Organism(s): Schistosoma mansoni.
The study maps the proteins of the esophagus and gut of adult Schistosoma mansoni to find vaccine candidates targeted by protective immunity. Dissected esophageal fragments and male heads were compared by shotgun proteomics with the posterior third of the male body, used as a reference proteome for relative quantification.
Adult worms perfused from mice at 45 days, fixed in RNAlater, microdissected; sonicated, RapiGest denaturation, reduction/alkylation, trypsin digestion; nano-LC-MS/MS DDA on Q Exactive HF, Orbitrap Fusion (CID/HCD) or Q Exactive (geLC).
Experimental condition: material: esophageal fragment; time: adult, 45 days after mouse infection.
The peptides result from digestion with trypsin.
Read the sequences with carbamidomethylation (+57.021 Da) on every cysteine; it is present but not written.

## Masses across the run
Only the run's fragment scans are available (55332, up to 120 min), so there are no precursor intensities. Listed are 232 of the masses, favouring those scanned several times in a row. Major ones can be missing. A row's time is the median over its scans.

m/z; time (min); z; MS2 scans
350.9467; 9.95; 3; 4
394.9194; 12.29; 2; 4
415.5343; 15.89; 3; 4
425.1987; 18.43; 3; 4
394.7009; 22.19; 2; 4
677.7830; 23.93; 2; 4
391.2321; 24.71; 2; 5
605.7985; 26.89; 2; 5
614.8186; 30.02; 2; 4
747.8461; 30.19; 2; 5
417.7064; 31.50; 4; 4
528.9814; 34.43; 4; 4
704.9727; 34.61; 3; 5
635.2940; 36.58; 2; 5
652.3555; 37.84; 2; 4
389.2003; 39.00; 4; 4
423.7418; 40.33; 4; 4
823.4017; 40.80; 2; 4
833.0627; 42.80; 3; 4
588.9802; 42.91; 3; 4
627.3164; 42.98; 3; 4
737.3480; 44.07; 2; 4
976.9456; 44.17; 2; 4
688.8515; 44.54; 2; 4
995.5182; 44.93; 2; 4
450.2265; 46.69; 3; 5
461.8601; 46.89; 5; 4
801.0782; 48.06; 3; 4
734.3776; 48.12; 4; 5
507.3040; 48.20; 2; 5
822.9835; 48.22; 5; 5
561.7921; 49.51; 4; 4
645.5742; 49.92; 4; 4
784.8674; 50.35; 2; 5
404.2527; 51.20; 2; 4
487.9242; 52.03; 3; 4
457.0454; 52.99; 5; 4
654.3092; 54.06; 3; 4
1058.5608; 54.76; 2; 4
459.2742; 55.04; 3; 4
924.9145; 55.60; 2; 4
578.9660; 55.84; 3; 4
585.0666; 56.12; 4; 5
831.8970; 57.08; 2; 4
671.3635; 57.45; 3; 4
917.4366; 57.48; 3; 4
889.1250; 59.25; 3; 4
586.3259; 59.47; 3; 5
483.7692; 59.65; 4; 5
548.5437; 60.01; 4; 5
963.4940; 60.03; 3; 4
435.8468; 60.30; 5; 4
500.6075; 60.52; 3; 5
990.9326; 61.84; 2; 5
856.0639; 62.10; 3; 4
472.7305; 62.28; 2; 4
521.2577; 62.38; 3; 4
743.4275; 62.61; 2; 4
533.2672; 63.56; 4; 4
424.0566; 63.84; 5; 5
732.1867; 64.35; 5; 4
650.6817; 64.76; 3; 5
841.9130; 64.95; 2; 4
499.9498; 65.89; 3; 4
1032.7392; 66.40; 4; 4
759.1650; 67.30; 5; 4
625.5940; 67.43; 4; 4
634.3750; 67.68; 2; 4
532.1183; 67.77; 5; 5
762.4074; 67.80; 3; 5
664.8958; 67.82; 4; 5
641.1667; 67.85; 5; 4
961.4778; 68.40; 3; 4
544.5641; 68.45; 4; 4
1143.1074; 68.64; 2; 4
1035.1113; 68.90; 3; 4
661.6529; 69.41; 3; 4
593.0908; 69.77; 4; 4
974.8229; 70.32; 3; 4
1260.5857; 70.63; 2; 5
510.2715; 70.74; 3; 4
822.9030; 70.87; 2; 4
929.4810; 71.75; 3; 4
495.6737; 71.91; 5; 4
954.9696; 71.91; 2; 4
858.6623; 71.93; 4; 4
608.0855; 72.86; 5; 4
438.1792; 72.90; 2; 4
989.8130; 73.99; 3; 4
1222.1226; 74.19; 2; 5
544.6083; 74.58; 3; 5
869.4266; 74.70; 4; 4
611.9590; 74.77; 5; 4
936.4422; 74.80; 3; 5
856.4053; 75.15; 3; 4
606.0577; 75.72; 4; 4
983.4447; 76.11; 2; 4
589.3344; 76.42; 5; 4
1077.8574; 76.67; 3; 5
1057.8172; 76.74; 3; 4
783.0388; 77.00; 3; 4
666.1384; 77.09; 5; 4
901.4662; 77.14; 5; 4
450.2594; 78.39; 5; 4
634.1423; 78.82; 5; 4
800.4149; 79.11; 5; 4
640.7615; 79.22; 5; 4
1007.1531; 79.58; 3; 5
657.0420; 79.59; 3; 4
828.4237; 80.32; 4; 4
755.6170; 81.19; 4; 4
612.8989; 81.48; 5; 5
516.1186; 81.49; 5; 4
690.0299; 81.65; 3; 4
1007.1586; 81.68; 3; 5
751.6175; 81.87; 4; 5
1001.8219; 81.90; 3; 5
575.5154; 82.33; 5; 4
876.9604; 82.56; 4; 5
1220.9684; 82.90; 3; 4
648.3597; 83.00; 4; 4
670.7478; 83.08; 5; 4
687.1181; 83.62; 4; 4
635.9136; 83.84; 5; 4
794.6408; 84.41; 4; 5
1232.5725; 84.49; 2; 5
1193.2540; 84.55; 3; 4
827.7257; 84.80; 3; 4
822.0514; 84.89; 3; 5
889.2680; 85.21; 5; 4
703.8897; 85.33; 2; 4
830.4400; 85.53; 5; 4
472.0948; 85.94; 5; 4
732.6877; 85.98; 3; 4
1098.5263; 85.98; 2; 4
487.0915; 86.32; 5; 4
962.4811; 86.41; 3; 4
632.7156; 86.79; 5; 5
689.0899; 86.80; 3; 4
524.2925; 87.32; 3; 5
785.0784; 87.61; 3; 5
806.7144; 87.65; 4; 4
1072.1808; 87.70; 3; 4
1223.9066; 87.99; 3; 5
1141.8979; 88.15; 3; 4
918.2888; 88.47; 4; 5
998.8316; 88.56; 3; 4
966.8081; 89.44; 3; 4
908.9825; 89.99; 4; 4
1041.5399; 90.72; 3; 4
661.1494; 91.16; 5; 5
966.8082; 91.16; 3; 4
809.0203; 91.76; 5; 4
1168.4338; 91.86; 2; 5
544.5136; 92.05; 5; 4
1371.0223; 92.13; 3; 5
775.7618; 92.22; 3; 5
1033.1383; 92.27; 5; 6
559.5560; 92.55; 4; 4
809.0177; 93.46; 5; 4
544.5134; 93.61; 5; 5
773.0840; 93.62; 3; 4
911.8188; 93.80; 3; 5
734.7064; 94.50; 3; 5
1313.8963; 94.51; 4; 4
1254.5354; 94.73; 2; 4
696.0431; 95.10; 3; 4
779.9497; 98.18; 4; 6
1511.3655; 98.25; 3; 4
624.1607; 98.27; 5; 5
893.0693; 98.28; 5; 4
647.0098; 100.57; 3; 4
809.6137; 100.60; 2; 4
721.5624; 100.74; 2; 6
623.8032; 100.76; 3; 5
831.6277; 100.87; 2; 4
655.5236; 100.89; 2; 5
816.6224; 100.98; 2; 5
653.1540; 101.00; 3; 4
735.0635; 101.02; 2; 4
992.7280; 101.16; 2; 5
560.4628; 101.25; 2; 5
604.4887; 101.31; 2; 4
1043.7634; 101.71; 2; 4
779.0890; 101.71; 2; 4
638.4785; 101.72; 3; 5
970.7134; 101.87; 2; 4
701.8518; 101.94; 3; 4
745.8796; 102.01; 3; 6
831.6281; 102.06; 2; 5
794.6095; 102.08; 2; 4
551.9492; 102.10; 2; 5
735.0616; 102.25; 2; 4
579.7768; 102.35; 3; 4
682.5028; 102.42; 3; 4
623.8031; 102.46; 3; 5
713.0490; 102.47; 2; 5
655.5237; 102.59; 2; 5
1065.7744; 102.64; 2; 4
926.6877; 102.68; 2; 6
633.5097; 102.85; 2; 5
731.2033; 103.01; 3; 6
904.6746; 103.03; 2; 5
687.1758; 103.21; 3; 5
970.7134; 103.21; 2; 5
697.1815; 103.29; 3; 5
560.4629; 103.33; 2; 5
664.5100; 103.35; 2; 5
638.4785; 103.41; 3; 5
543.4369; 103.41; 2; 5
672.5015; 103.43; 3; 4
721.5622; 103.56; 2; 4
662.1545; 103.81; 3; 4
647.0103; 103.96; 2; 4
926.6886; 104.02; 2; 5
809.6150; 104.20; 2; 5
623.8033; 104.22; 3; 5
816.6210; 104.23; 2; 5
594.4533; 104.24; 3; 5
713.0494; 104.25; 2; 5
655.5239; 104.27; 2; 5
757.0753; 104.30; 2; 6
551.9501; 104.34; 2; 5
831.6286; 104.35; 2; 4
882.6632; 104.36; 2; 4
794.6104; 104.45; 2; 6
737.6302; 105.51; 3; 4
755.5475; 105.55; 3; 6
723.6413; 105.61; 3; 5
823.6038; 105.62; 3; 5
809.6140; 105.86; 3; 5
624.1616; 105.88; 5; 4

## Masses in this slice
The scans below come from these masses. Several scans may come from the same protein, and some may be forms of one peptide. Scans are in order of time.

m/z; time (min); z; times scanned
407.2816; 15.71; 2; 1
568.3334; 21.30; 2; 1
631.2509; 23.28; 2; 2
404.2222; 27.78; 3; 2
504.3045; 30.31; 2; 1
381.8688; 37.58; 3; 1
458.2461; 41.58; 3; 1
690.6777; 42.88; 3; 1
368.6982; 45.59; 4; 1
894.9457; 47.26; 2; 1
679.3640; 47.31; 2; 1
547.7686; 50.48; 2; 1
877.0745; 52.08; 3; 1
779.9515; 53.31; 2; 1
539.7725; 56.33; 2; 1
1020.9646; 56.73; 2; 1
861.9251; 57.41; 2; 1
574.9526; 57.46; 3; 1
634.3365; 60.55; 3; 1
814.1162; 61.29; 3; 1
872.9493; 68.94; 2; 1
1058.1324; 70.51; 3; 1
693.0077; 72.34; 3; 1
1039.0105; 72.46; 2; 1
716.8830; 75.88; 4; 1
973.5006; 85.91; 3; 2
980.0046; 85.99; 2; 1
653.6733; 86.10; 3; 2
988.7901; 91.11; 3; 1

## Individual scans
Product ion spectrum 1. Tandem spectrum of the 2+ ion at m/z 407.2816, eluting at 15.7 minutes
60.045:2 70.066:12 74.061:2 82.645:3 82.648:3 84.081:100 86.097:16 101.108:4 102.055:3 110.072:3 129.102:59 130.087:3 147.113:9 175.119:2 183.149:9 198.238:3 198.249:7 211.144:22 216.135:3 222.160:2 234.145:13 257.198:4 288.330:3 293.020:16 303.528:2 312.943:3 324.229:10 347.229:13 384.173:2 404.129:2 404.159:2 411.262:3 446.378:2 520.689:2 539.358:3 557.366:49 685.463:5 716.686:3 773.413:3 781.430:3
Annotation: y1 (147.113); y2 (234.145); y3 (347.229); y5 (557.366); y6 (685.463); b2 (257.198); y1-H2O (129.102); y1-NH3 (130.087); y2-H2O (216.135); y5-H2O (539.358); a1 (101.108); PII internal (324.229); PIIS internal (411.262); imm(S) (60.045); imm(P) (70.066); imm(K-NH3) (84.081); imm(L/I) (86.097)
Rank 1: KKPIISK
Conf.: 99%
Other contenders: -

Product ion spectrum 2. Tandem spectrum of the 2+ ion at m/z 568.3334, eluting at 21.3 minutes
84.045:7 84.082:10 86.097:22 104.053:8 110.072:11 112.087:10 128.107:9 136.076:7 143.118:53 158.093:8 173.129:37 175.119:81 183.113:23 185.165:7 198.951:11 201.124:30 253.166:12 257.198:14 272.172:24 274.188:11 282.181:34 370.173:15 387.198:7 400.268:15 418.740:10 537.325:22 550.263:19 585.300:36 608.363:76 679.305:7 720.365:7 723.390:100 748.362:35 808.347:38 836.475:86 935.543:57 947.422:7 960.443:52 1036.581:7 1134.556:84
Annotation: y1 (175.119); y2 (272.172); y3 (400.268); y4 (537.325); y5 (608.363); y6 (723.390); y7 (836.475); y7 2+ (418.740); y8 (935.543); y9 (1036.581); b2 (201.124); y1-NH3 (158.093); b2-H2O (183.113); b3-H2O (282.181); a2 (173.129); imm(K-NH3) (84.082); imm(L/I) (86.097); imm(H) (110.072); imm(R-NH3) (112.087)
Rank 1: VTVIDAHKPR
Conf.: 99%
Other contenders: -

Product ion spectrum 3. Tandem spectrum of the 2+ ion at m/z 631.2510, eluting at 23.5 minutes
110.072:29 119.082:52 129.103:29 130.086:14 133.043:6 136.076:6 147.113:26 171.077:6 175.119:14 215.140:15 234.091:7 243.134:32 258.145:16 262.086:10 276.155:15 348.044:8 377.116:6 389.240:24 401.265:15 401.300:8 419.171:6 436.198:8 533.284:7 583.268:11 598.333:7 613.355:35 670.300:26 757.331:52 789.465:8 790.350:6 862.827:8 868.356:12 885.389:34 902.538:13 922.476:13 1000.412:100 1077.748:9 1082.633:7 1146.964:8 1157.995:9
Annotation: y1 (175.119); y3 (436.198); y4 (583.268); y5 (670.300); y6 (757.331); y7 (885.389); y8 (1000.412); b2 (262.086); b3 (377.116); y3-NH3 (419.171); y7-NH3 (868.356); a2 (234.091); imm(C(cam)) (133.043)
Rank 1: TCDQSSFCTR
Conf.: 99%
Other contenders: -

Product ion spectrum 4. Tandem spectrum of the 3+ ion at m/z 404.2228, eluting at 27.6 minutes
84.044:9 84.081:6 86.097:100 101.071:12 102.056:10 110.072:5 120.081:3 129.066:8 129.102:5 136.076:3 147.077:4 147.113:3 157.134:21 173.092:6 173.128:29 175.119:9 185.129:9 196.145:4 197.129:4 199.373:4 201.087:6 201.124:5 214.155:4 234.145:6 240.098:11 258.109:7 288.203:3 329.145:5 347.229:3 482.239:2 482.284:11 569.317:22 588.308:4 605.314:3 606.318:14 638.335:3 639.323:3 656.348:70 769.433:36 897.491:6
Annotation: y1 (175.119); y2 (288.203); y4 (482.284); y5 (569.317); y6 (656.348); y7 (769.433); y8 (897.491); b2 (185.129); y6-H2O (638.335); y6-NH3 (639.323); a2 (157.134); AE-CO internal (173.092); IS-CO internal (173.128); AE internal (201.087); IS internal (201.124); EQ-H2O internal (240.098); EQ internal (258.109); AEQ internal (329.145); imm(E-H2O) (84.044); imm(L/I) (86.097); imm(Q) (101.071); imm(E) (102.056); imm(H) (110.072)
Rank 1: LAEQISSGHIR
Conf.: 99%
Other contenders: -

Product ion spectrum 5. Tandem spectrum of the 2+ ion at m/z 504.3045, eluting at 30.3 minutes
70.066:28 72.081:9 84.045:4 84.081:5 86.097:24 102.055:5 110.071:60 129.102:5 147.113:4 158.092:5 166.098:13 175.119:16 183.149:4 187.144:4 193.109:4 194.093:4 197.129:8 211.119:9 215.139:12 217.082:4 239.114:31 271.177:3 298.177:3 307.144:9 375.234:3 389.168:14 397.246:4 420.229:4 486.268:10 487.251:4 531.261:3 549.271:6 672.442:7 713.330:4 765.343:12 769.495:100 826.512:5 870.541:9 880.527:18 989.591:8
Annotation: y1 (175.119); y6 (672.442); y7 (769.495); y8 (870.541); b2 (239.114); y1-NH3 (158.092); a2 (211.119); PSI internal (298.177); PSIV internal (397.246); imm(P) (70.066); imm(V) (72.081); imm(L/I) (86.097); imm(H) (110.071)
Rank 1: HTPSIVVVR
Conf.: 99%
Other contenders: -

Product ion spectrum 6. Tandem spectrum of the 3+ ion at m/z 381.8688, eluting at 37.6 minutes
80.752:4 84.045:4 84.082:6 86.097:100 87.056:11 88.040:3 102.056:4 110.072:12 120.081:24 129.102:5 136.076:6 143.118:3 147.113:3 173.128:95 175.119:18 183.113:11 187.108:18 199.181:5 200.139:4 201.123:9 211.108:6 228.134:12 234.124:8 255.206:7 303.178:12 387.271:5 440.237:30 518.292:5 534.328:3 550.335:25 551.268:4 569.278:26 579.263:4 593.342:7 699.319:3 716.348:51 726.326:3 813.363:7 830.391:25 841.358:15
Annotation: y1 (175.119); y2 (303.178); y3 (440.237); y4 (569.278); y5 (716.348); y6 (830.391); b2 (201.123); y4-H2O (551.268); y5-NH3 (699.319); y6-NH3 (813.363); b2-H2O (183.113); a2 (173.128); LN-CO internal (200.139); LN internal (228.134); imm(E-H2O) (84.045); imm(L/I) (86.097); imm(N) (87.056); imm(E) (102.056); imm(H) (110.072); imm(F) (120.081)
Rank 1: SLLNFEHQR
Conf.: 99%
Other contenders: -

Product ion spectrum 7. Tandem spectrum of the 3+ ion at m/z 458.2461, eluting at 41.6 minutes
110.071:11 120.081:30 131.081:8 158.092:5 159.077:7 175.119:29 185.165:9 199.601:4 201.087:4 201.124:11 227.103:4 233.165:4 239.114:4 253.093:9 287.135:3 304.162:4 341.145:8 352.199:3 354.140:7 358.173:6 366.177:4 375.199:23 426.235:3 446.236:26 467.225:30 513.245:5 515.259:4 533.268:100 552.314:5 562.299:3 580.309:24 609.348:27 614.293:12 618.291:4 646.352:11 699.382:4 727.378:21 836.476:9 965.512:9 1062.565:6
Annotation: y1 (175.119); y2 (304.162); y3 (375.199); y4 (446.236); y5 (533.268); y6 (646.352); b3 (352.199); b4 (467.225); b5 (580.309); b6 (727.378); y1-NH3 (158.092); y2-NH3 (287.135); y3-NH3 (358.173); y5-H2O (515.259); b5-H2O (562.299); a5 (552.314); a6 (699.382); SA-CO internal (131.081); SA internal (159.077); AE internal (201.087); IS internal (201.124); TH internal (239.114); HD internal (253.093); THD internal (354.140); HDI internal (366.177); HDIF internal (513.245); imm(H) (110.071); imm(F) (120.081)
Rank 1: LTHDIFISAAER
Conf.: 99%
Other contenders: -
Probable co-eluting peptide: VLPPENLPHLSR (3+), giving y5 (609.348); y7 (836.476); y8 (965.512); y9 (1062.565)

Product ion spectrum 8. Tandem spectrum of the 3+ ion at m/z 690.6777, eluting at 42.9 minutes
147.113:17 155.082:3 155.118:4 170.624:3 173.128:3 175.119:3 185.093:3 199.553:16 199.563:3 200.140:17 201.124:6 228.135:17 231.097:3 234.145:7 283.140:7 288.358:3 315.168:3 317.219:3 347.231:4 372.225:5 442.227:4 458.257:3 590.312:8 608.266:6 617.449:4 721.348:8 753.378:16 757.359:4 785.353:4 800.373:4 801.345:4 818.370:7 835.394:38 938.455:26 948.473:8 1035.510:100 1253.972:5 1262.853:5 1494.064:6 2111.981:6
Annotation: y1 (147.113); y2 (234.145); y3 (347.231); y5 (590.312); y6 (753.378); y8 (938.455); b5 (608.266); b6 (721.348); b7 (835.394); b8 (948.473); b9 (1035.510); y4-H2O (458.257); b7-NH3 (818.370); PG internal (155.082); SI-CO internal (173.128); SP internal (185.093); IN-CO internal (200.140); SI internal (201.124); IN internal (228.135); PGQ internal (283.140); NSI internal (315.168)
Rank 1: KYDNSINLSPGQYNEISK
Conf.: 99%
Other contenders: -

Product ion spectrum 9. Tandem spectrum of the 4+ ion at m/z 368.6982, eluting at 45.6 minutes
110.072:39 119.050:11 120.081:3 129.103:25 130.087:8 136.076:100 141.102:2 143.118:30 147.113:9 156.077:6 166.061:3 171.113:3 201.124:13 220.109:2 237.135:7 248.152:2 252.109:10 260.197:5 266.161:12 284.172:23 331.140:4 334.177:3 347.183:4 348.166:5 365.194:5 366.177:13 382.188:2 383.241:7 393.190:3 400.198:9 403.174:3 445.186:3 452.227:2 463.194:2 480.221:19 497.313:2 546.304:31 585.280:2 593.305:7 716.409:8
Annotation: y1 (147.113); y2 (284.172); y3 (383.241); y4 (546.304); y6 (716.409); b3 (366.177); b4 (480.221); b5 (593.305); y1-H2O (129.103); y1-NH3 (130.087); y2-H2O (266.161); b3-H2O (348.166); b4-NH3 (463.194); a2 (201.124); a4 (452.227); GL-CO internal (143.118); GL internal (171.113); VH internal (237.135); HN internal (252.109); LYG internal (334.177); IHN internal (365.194); YVH internal (400.198); imm(H) (110.072); imm(Y) (136.076)
Rank 1: DIHNLYGLYVHK
Conf.: 99%
Other contenders: -

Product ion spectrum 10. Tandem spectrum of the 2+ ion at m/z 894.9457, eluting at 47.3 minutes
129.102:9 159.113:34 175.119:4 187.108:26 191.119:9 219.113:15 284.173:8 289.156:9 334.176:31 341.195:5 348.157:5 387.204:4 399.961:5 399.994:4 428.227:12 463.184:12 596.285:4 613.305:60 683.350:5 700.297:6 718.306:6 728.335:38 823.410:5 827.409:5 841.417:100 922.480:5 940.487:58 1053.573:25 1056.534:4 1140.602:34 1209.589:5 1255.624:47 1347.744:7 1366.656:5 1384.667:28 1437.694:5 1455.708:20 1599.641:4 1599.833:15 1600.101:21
Annotation: y2 (284.173); y3 (341.195); y4 (428.227); y6 (613.305); y7 (728.335); y8 (841.417); y9 (940.487); y10 (1053.573); y11 (1140.602); y12 (1255.624); y13 (1384.667); y14 (1455.708); b2 (187.108); b3 (334.176); y1-H2O (129.102); y6-NH3 (596.285); y8-H2O (823.410); y9-H2O (922.480); y13-H2O (1366.656); y14-H2O (1437.694); b4-H2O (387.204); b7-H2O (718.306); a2 (159.113); FA-CO internal (191.119); FA internal (219.113); FAE internal (348.157); FAED internal (463.184)
Rank 1: SVFAEDSLVLDGQSGHK
Conf.: 99%
Other contenders: -

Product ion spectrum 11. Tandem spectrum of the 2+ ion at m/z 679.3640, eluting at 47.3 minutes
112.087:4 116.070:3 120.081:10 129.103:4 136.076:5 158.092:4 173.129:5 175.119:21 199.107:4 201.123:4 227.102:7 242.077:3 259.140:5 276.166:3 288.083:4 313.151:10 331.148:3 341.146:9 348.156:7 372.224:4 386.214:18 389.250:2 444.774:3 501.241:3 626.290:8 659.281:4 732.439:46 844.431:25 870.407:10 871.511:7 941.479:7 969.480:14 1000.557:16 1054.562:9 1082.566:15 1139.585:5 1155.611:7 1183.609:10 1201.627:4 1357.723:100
Annotation: y1 (175.119); y2 (276.166); y3 (389.250); y6 (732.439); y7 2+ (444.774); b3 (242.077); b4 (341.146); b6 (626.290); b8 (870.407); b9 (969.480); b10 (1082.566); b11 (1183.609); y1-NH3 (158.092); y2-NH3 (259.140); y3-NH3 (372.224); y7-NH3 (871.511); y8-NH3 (1000.557); a4 (313.151); a9 (941.479); a10 (1054.562); a11 (1155.611); prec (1357.723); imm(R-NH3) (112.087); imm(F) (120.081)
Rank 1: SN(-17.03)GVERPFVLTR
Conf.: 70%
Other contenders: -

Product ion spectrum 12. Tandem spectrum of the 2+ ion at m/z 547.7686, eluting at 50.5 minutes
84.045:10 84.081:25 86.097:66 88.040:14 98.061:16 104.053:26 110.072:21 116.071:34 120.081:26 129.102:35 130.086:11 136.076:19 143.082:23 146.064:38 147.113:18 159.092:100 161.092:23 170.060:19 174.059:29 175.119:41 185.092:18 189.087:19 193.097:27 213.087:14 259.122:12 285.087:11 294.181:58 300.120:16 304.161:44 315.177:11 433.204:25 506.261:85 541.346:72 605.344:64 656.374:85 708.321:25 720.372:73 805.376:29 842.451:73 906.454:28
Annotation: y1 (175.119); y5 (605.344); y6 (720.372); y7 (906.454); b2 (189.087); y5-CH4SO (541.346); y6-CH4SO (656.374); y7-CH4SO (842.451); a2 (161.092); imm(L/I) (86.097); imm(D) (88.040); imm(M) (104.053); imm(W) (159.092)
Rank 1: STWDGLM(+15.99)LR
Conf.: 99%
Other contenders: -

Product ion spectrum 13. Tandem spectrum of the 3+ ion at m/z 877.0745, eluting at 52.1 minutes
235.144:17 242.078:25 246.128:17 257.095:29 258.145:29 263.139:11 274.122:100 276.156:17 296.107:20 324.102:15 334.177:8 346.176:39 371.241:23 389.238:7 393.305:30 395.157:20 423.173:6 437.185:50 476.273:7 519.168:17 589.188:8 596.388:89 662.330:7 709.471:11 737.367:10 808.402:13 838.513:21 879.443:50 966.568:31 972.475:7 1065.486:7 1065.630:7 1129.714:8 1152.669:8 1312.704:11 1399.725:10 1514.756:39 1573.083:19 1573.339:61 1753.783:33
Annotation: y3 (371.241); y5 (596.388); y6 (709.471); y7 (838.513); y8 (966.568); y9 (1065.630); y10 (1152.669); y11 (1312.704); y12 (1399.725); y13 (1514.756); b3-H2O (242.078)
Rank 1: DSGYYGTEELDSCSVQELPKPVR
Conf.: 90%
Other contenders: -

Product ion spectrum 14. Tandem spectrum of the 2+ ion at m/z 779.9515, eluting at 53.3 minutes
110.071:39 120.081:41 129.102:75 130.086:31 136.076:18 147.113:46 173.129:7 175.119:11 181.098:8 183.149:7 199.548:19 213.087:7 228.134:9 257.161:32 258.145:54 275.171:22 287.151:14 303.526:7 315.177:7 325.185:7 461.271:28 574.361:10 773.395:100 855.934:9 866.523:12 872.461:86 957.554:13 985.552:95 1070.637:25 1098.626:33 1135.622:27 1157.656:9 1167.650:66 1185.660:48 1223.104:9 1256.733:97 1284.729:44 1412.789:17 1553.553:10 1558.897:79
Annotation: y1 (147.113); y2 (275.171); y4 (461.271); y5 (574.361); b7 (773.395); b8 (872.461); b9 (985.552); b10 (1098.626); b11 (1185.660); b12 (1284.729); b13 (1412.789); y1-H2O (129.102); y1-NH3 (130.086); y2-H2O (257.161); y2-NH3 (258.145); b2-NH3 (287.151); b11-H2O (1167.650); a9 (957.554); a10 (1070.637); a12 (1256.733); prec (1558.897); VQ internal (228.134); imm(F) (120.081)
Rank 1: FRVPTGDVLLSVQK
Conf.: 99%
Other contenders: -

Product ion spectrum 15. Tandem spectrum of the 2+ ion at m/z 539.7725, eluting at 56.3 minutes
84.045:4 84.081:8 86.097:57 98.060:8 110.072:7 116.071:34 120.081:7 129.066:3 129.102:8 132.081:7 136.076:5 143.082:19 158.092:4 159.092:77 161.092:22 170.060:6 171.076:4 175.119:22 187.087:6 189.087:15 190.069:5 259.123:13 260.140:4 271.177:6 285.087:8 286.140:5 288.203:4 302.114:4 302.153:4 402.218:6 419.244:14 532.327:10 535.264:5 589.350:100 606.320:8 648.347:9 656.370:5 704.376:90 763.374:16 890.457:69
Relative to scan 12, this peptide measures about 15.99 Da lighter. Shared peaks include scan 12's b2 and y1. Shifted by that mass: that scan's y5 to 589.350, y6 to 704.376, y7 to 890.457.
Annotation: y1 (175.119); y2 (288.203); y3 (419.244); y4 (532.327); y5 (589.350); y6 (704.376); y7 (890.457); b2 (189.087); y1-NH3 (158.092); y2-NH3 (271.177); y3-NH3 (402.218); b2-H2O (171.076); a2 (161.092); DGL internal (286.140); WD internal (302.114); GLM internal (302.153); imm(L/I) (86.097); imm(W) (159.092)
Rank 1: STWDGLMLR
Conf.: 99%
Other contenders: -

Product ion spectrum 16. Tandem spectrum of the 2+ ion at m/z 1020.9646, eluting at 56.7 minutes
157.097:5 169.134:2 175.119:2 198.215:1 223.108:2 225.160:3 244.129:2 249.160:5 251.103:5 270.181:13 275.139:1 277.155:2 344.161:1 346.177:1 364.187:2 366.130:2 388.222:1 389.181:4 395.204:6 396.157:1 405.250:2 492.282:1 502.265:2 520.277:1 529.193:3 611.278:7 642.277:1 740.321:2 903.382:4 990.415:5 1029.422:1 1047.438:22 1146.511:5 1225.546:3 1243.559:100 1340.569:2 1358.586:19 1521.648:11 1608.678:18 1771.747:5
Annotation: y1 (175.119); y3 (395.204); y5 (611.278); y6 (740.321); y7 (903.382); y8 (990.415); y9 (1047.438); y10 (1146.511); y11 (1243.559); y12 (1358.586); y13 (1521.648); y14 (1608.678); y15 (1771.747); b2 (157.097); b3 (270.181); b5 (520.277); y9-H2O (1029.422); y11-H2O (1225.546); y12-H2O (1340.569); b5-H2O (502.265); a5 (492.282); YS-CO internal (223.108); VGS internal (244.129); LY-CO internal (249.160); YS internal (251.103); LY internal (277.155); LYS-H2O internal (346.177); LYS internal (364.187); SYD internal (366.130); YSYD internal (529.193)
Rank 1: GVLYSYDPVGSYESEGYR
Conf.: 99%
Other contenders: -

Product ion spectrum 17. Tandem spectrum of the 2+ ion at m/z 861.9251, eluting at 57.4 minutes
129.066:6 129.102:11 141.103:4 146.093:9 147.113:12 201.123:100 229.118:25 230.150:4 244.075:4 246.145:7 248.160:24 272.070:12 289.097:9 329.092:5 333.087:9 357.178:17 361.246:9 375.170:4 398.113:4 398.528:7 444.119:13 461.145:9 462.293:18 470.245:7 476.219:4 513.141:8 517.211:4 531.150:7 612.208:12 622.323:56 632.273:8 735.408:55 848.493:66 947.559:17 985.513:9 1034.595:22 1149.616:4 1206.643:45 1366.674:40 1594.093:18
Annotation: y1 (147.113); y2 (248.160); y3 (361.246); y4 (462.293); y5 (622.323); y6 (735.408); y7 (848.493); y8 (947.559); y9 (1034.595); y10 (1149.616); y11 (1206.643); y12 (1366.674); b2 (229.118); b3 (357.178); b4 (517.211); y1-H2O (129.102); y2-H2O (230.150); a2 (201.123); QC internal (289.097); CGD internal (333.087); ICT internal (375.170); QCGD internal (461.145); CTIT internal (476.219)
Rank 1: DIQCGDSVIICTITK
Conf.: 99%
Other contenders: -

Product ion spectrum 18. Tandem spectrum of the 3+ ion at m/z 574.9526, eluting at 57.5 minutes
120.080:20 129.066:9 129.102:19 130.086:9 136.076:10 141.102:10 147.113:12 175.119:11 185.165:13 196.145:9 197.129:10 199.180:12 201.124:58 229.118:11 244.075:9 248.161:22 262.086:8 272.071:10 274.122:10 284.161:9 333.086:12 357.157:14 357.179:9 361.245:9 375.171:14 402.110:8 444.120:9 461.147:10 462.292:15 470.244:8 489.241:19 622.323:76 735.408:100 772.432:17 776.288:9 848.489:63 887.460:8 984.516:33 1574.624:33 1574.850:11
Same neutral mass as scan 17, in a different charge state and at about the same time. Recurring here: scan 17's b3, y1, y2, y3, y4, y5, y6 and y7.
Annotation: y1 (147.113); y2 (248.161); y3 (361.245); y4 (462.292); y5 (622.323); y6 (735.408); y7 (848.489); b2 (229.118); b3 (357.179); b7 (776.288); y1-H2O (129.102); y1-NH3 (130.086); a2 (201.124); CT-H2O internal (244.075); CT internal (262.086); IC internal (274.122); CGD internal (333.086); ICT-H2O internal (357.157); ICT internal (375.171); QCGD internal (461.147)
Rank 1: DIQCGDSVIICTITK
Conf.: 99%
Other contenders: -

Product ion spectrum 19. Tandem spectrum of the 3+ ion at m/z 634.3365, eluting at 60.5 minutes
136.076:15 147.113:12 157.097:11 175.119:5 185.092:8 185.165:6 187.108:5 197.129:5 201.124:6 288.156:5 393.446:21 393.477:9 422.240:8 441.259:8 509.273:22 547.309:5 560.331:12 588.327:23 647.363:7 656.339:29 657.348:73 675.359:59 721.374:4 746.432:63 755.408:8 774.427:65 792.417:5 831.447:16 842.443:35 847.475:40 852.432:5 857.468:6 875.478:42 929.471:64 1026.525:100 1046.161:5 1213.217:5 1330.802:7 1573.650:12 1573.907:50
Annotation: y1 (147.113); y4 (422.240); y5 (509.273); y6 (656.339); y7 (755.408); y8 (842.443); y9 (929.471); y10 (1026.525); y13 2+ (657.348); b4 (441.259); b5 (588.327); b6 (675.359); b7 (774.427); b8 (875.478); b8-H2O (857.468); a5 (560.331); a6 (647.363); a7 (746.432); a8 (847.475); PS-CO internal (157.097); PS internal (185.092); SV internal (187.108); VT internal (201.124); SVT internal (288.156)
Rank 1: RNLGFSVTPSSVFSAGFK
Conf.: 99%
Other contenders: -

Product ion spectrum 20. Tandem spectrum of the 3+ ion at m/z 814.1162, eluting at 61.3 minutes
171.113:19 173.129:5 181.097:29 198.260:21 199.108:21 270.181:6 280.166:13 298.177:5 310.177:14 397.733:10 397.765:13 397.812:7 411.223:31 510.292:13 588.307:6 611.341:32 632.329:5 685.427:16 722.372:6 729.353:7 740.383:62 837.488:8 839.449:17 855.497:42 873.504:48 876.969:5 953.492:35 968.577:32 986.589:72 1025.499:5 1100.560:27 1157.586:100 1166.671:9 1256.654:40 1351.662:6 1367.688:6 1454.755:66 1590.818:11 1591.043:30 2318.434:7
Annotation: y2 (310.177); y3 (411.223); y4 (510.292); y5 (611.341); y6 (740.383); y7 (839.449); y8 (953.492); y9 (1100.560); y10 (1157.586); y11 (1256.654); y13 (1454.755); b7 (685.427); b9 (873.504); b10 (986.589); y6-H2O (722.372); b9-H2O (855.497); b10-H2O (968.577); b12-H2O (1166.671); LG internal (171.113); PT-H2O internal (181.097); PT internal (199.108); PTV-H2O internal (280.166); PTV internal (298.177)
Rank 1: LKLGSSVSTIPTVGFNVETVTYK
Conf.: 99%
Other contenders: -

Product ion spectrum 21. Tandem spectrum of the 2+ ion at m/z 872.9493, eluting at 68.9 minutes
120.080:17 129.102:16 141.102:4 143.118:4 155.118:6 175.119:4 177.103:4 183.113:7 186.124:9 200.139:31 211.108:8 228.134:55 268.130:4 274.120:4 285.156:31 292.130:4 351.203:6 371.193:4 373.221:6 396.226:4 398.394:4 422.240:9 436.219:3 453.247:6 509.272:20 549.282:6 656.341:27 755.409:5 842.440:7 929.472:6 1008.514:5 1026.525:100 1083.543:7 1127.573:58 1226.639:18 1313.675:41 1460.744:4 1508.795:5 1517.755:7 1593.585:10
Against scan 19, this peptide measures about 156.10 Da lighter. The peaks in common include scan 19's y4, y5, y6, y7, y8, y9 and y10. Moved by the same mass: that scan's b4 to 285.156 (b3 here).
Annotation: y3 (351.203); y4 (422.240); y5 (509.272); y6 (656.341); y7 (755.409); y8 (842.440); y9 (929.472); y10 (1026.525); y11 (1127.573); y12 (1226.639); y13 (1313.675); y14 (1460.744); y15 (1517.755); b2 (228.134); b3 (285.156); y1-H2O (129.102); y10-H2O (1008.514); b2-NH3 (211.108); b3-NH3 (268.130); a2 (200.139); GFS-H2O internal (274.120); GFS internal (292.130); PSSV internal (371.193); imm(F) (120.080)
Rank 1: NLGFSVTPSSVFSAGFK
Conf.: 99%
Other contenders: -

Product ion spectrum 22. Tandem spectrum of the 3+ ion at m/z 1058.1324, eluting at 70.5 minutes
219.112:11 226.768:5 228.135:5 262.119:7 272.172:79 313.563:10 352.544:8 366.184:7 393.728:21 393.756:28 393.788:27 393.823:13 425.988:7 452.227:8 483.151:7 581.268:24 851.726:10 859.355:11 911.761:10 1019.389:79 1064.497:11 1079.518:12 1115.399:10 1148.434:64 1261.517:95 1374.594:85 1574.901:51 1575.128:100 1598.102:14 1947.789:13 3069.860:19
Annotation: y3 (452.227); y4 (581.268); y6 (859.355); y7 (1019.389); y8 (1148.434); y9 (1261.517); y10 (1374.594); b2 (219.112); b3 (366.184); b9 (1079.518); LN internal (228.135); NF internal (262.119)
Rank 1: FAFQKDDLNFDDDQVLLECYDEYNR
Conf.: 90%
Other contenders: -

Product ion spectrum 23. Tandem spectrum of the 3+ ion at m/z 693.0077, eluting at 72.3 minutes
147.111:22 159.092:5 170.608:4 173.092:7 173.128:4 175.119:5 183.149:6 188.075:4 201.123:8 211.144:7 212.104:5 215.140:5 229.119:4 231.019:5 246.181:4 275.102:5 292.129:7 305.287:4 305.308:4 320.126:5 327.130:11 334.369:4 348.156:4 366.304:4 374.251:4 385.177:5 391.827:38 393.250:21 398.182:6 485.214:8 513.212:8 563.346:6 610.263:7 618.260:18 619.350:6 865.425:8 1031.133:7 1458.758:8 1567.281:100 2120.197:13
Annotation: y1 (147.111); y2 (246.181); y3 (393.250); y5 (563.346); b3 (327.130); b4 (513.212); b5 (610.263); a4 (485.214); PNW internal (398.182); imm(W) (159.092)
Rank 1: DPNWPLFSNSQNNGIFVK
Conf.: 90%
Other contenders: -

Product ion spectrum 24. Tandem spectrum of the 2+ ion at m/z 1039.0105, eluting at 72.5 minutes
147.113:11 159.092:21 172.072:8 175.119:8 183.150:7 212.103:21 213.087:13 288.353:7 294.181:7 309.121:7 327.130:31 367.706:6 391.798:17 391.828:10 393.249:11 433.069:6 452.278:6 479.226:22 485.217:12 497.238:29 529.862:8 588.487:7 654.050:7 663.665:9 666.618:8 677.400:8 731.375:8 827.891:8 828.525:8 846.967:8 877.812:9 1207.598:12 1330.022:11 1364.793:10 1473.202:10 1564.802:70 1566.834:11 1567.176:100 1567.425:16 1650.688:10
Same neutral mass as scan 23, in a different charge state and at about the same time. Recurring here: scan 23's b3, y1 and y3.
Annotation: y1 (147.113); y3 (393.249); y6 (677.400); y11 (1207.598); y14 (1564.802); b2 (213.087); b3 (327.130); b3-H2O (309.121); imm(W) (159.092)
Rank 1: DPNWPLFSNSQNNGIFVK
Conf.: 90%
Other contenders: -

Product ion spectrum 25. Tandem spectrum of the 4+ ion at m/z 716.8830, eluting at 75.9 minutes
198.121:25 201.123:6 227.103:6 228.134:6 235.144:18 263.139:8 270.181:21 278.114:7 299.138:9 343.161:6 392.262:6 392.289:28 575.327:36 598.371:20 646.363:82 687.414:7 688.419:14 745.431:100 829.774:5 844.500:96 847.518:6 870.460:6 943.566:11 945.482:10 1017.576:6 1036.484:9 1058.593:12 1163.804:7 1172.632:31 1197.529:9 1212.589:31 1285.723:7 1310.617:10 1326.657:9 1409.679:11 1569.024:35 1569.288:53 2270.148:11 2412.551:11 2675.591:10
Annotation: y5 (575.327); y6 (646.363); y7 (745.431); y8 (844.500); y9 (943.566); y10 (1058.593); y11 (1172.632); y12 (1285.723); b3 (270.181); LN internal (228.134); VY-CO internal (235.144); VY internal (263.139); YN internal (278.114); LND internal (343.161)
Rank 1: AVVYYNPFHIDFLLNDVVVASANKR
Conf.: 90%
Other contenders: -

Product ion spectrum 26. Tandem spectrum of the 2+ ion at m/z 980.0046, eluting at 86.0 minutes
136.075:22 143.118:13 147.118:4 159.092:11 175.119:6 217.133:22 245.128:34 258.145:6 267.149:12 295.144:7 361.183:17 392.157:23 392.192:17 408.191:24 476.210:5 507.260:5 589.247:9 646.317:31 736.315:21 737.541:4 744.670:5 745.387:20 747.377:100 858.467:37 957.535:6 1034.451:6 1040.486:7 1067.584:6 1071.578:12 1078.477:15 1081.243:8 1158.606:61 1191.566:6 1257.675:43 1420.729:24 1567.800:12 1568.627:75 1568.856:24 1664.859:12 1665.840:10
Annotation: y1 (175.119); y3 (361.183); y4 (476.210); y6 (646.317); y7 (745.387); y8 (858.467); y9 (957.535); y10 (1071.578); y11 (1158.606); y12 (1257.675); y13 (1420.729); y14 (1567.800); y15 (1664.859); b2 (295.144); b3 (392.192); a2 (267.149); FP-CO internal (217.133); FP internal (245.128); PFY internal (408.191); PFYV internal (507.260); imm(Y) (136.075)
Rank 1: FFPFYVSNVLVGLDEGR
Conf.: 99%
Other contenders: -

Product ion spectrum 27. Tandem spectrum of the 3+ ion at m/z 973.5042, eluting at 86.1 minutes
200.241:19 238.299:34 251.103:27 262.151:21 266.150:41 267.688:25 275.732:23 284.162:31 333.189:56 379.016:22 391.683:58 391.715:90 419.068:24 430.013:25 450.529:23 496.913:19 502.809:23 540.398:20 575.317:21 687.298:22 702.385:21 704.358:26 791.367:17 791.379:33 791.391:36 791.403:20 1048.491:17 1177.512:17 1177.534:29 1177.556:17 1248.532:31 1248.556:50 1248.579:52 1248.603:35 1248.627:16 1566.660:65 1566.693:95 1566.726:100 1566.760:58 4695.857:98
Annotation: y2 (262.151); y3 (333.189); y5 (575.317); y6 (704.358); y7 (791.391); y9 (1048.491); y10 (1177.534); y11 (1248.579); b2 (251.103)
Rank 1: YSPSVILALLQTANAQAEEQSEELASR
Conf.: 90%
Other contenders: -

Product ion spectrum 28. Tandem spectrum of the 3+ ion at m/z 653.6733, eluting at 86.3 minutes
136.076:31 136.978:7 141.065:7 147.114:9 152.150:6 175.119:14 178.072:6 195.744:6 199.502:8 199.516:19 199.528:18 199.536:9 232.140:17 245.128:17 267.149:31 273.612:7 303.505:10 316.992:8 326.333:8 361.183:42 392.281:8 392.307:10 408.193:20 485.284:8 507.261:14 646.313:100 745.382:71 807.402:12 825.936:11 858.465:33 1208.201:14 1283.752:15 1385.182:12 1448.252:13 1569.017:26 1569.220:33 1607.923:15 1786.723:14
Same neutral mass as scan 26, in a different charge state and at about the same time. Recurring here: that scan's y1, y3, y6, y7 and y8.
Annotation: y1 (175.119); y2 (232.140); y3 (361.183); y6 (646.313); y7 (745.382); y8 (858.465); a2 (267.149); FP internal (245.128); PFY internal (408.193); PFYV internal (507.261); imm(Y) (136.076)
Rank 1: FFPFYVSNVLVGLDEGR
Conf.: 90%
Other contenders: -

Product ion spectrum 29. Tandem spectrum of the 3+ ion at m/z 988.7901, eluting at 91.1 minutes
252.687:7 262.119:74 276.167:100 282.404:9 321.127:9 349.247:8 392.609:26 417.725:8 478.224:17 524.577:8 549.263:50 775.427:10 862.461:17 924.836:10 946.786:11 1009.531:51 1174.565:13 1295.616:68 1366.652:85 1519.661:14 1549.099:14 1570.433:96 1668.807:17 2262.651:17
Annotation: y2 (276.167); y4 (478.224); y5 (549.263); y7 (775.427); y8 (862.461); y9 (1009.531); y12 (1295.616); y13 (1366.652); b2 (321.127); FN internal (262.119)
Rank 1: (+42.01)-MFNPYSSNGGTVMGIAGNDFSLIASDTR
Conf.: 90%
Other contenders: -

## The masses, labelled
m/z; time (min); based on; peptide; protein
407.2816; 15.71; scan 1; KKPIISK; Glucosidase II subunit alpha (G4M039)
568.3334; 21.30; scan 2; VTVIDAHKPR; Glucosidase II subunit alpha (G4M039)
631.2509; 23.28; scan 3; TCDQSSFCTR; Glucosidase II subunit alpha (G4M039)
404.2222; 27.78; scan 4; LAEQISSGHIR; Williams-beuren syndrome critical region protein-related (G4VBZ8)
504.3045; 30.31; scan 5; HTPSIVVVR; Glucosidase II subunit alpha (G4M039)
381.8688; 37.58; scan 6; SLLNFEHQR; Glucosidase II subunit alpha (G4M039)
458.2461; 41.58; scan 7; LTHDIFISAAER; Proteasome subunit beta (G4VAQ6)
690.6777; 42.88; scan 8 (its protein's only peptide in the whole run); KYDNSINLSPGQYNEISK; Phosphatidylinositol-glycan biosynthesis class S protein (A0A3Q0KUD6) (rests on one peptide)
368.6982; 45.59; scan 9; DIHNLYGLYVHK; Glucosidase II subunit alpha (G4M039)
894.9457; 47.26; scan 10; SVFAEDSLVLDGQSGHK; Glucosidase II subunit alpha (G4M039)
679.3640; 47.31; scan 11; SN(-17.03)GVERPFVLTR (uncertain); Glucosidase II subunit alpha (G4M039), if the peptide is right
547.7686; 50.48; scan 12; STWDGLM(+15.99)LR; Glucosidase II subunit alpha (G4M039)
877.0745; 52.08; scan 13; DSGYYGTEELDSCSVQELPKPVR; F-spondin, putative (A0A3Q0KUB1)
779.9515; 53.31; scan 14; FRVPTGDVLLSVQK; Glucosidase II subunit alpha (G4M039)
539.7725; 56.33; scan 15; STWDGLMLR; Glucosidase II subunit alpha (G4M039)
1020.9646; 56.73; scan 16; GVLYSYDPVGSYESEGYR; Proteasome subunit beta (G4VAQ6)
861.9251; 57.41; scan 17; DIQCGDSVIICTITK; Proteasome subunit beta (G4VAQ6)
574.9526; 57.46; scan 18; DIQCGDSVIICTITK; Proteasome subunit beta (G4VAQ6)
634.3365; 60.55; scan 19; RNLGFSVTPSSVFSAGFK; Glucosidase II subunit alpha (G4M039)
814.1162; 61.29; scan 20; LKLGSSVSTIPTVGFNVETVTYK; ADP-ribosylation factor 6 (A0A5K4FBK7)
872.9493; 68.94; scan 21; NLGFSVTPSSVFSAGFK; Glucosidase II subunit alpha (G4M039)
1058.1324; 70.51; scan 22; FAFQKDDLNFDDDQVLLECYDEYNR; SULT-OR
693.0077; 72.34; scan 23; DPNWPLFSNSQNNGIFVK; Glucosidase II subunit alpha (G4M039)
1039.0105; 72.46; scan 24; DPNWPLFSNSQNNGIFVK; Glucosidase II subunit alpha (G4M039)
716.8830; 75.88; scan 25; AVVYYNPFHIDFLLNDVVVASANKR; Glucosidase II subunit alpha (G4M039)
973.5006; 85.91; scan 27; YSPSVILALLQTANAQAEEQSEELASR; Williams-beuren syndrome critical region protein-related (G4VBZ8)
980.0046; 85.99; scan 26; FFPFYVSNVLVGLDEGR; Proteasome subunit beta (G4VAQ6)
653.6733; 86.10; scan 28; FFPFYVSNVLVGLDEGR; Proteasome subunit beta (G4VAQ6)
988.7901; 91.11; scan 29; (+42.01)-MFNPYSSNGGTVMGIAGNDFSLIASDTR; Proteasome subunit beta (G4VAQ6)

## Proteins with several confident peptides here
- Scans 1, 2, 3, 5, 6, 9, 10, 12, 14, 15, 19, 21, 23, 24 and 25: 13 peptides of Glucosidase II subunit alpha (G4M039). These scans cover residues 28-37, 101-114, 119-176, 487-504, 582-602 and 931-967 of its 991 residues. Scan 11 may belong here too.
- Scans 4 and 27: 2 peptides of Williams-beuren syndrome critical region protein-related (G4VBZ8). These scans cover residues 110-136 and 168-178 of its 229 residues.
- Scans 7, 16, 17, 18, 26, 28 and 29: 5 peptides of Proteasome subunit beta (G4VAQ6). These scans cover residues 1-28, 102-136 and 173-199 of its 212 residues.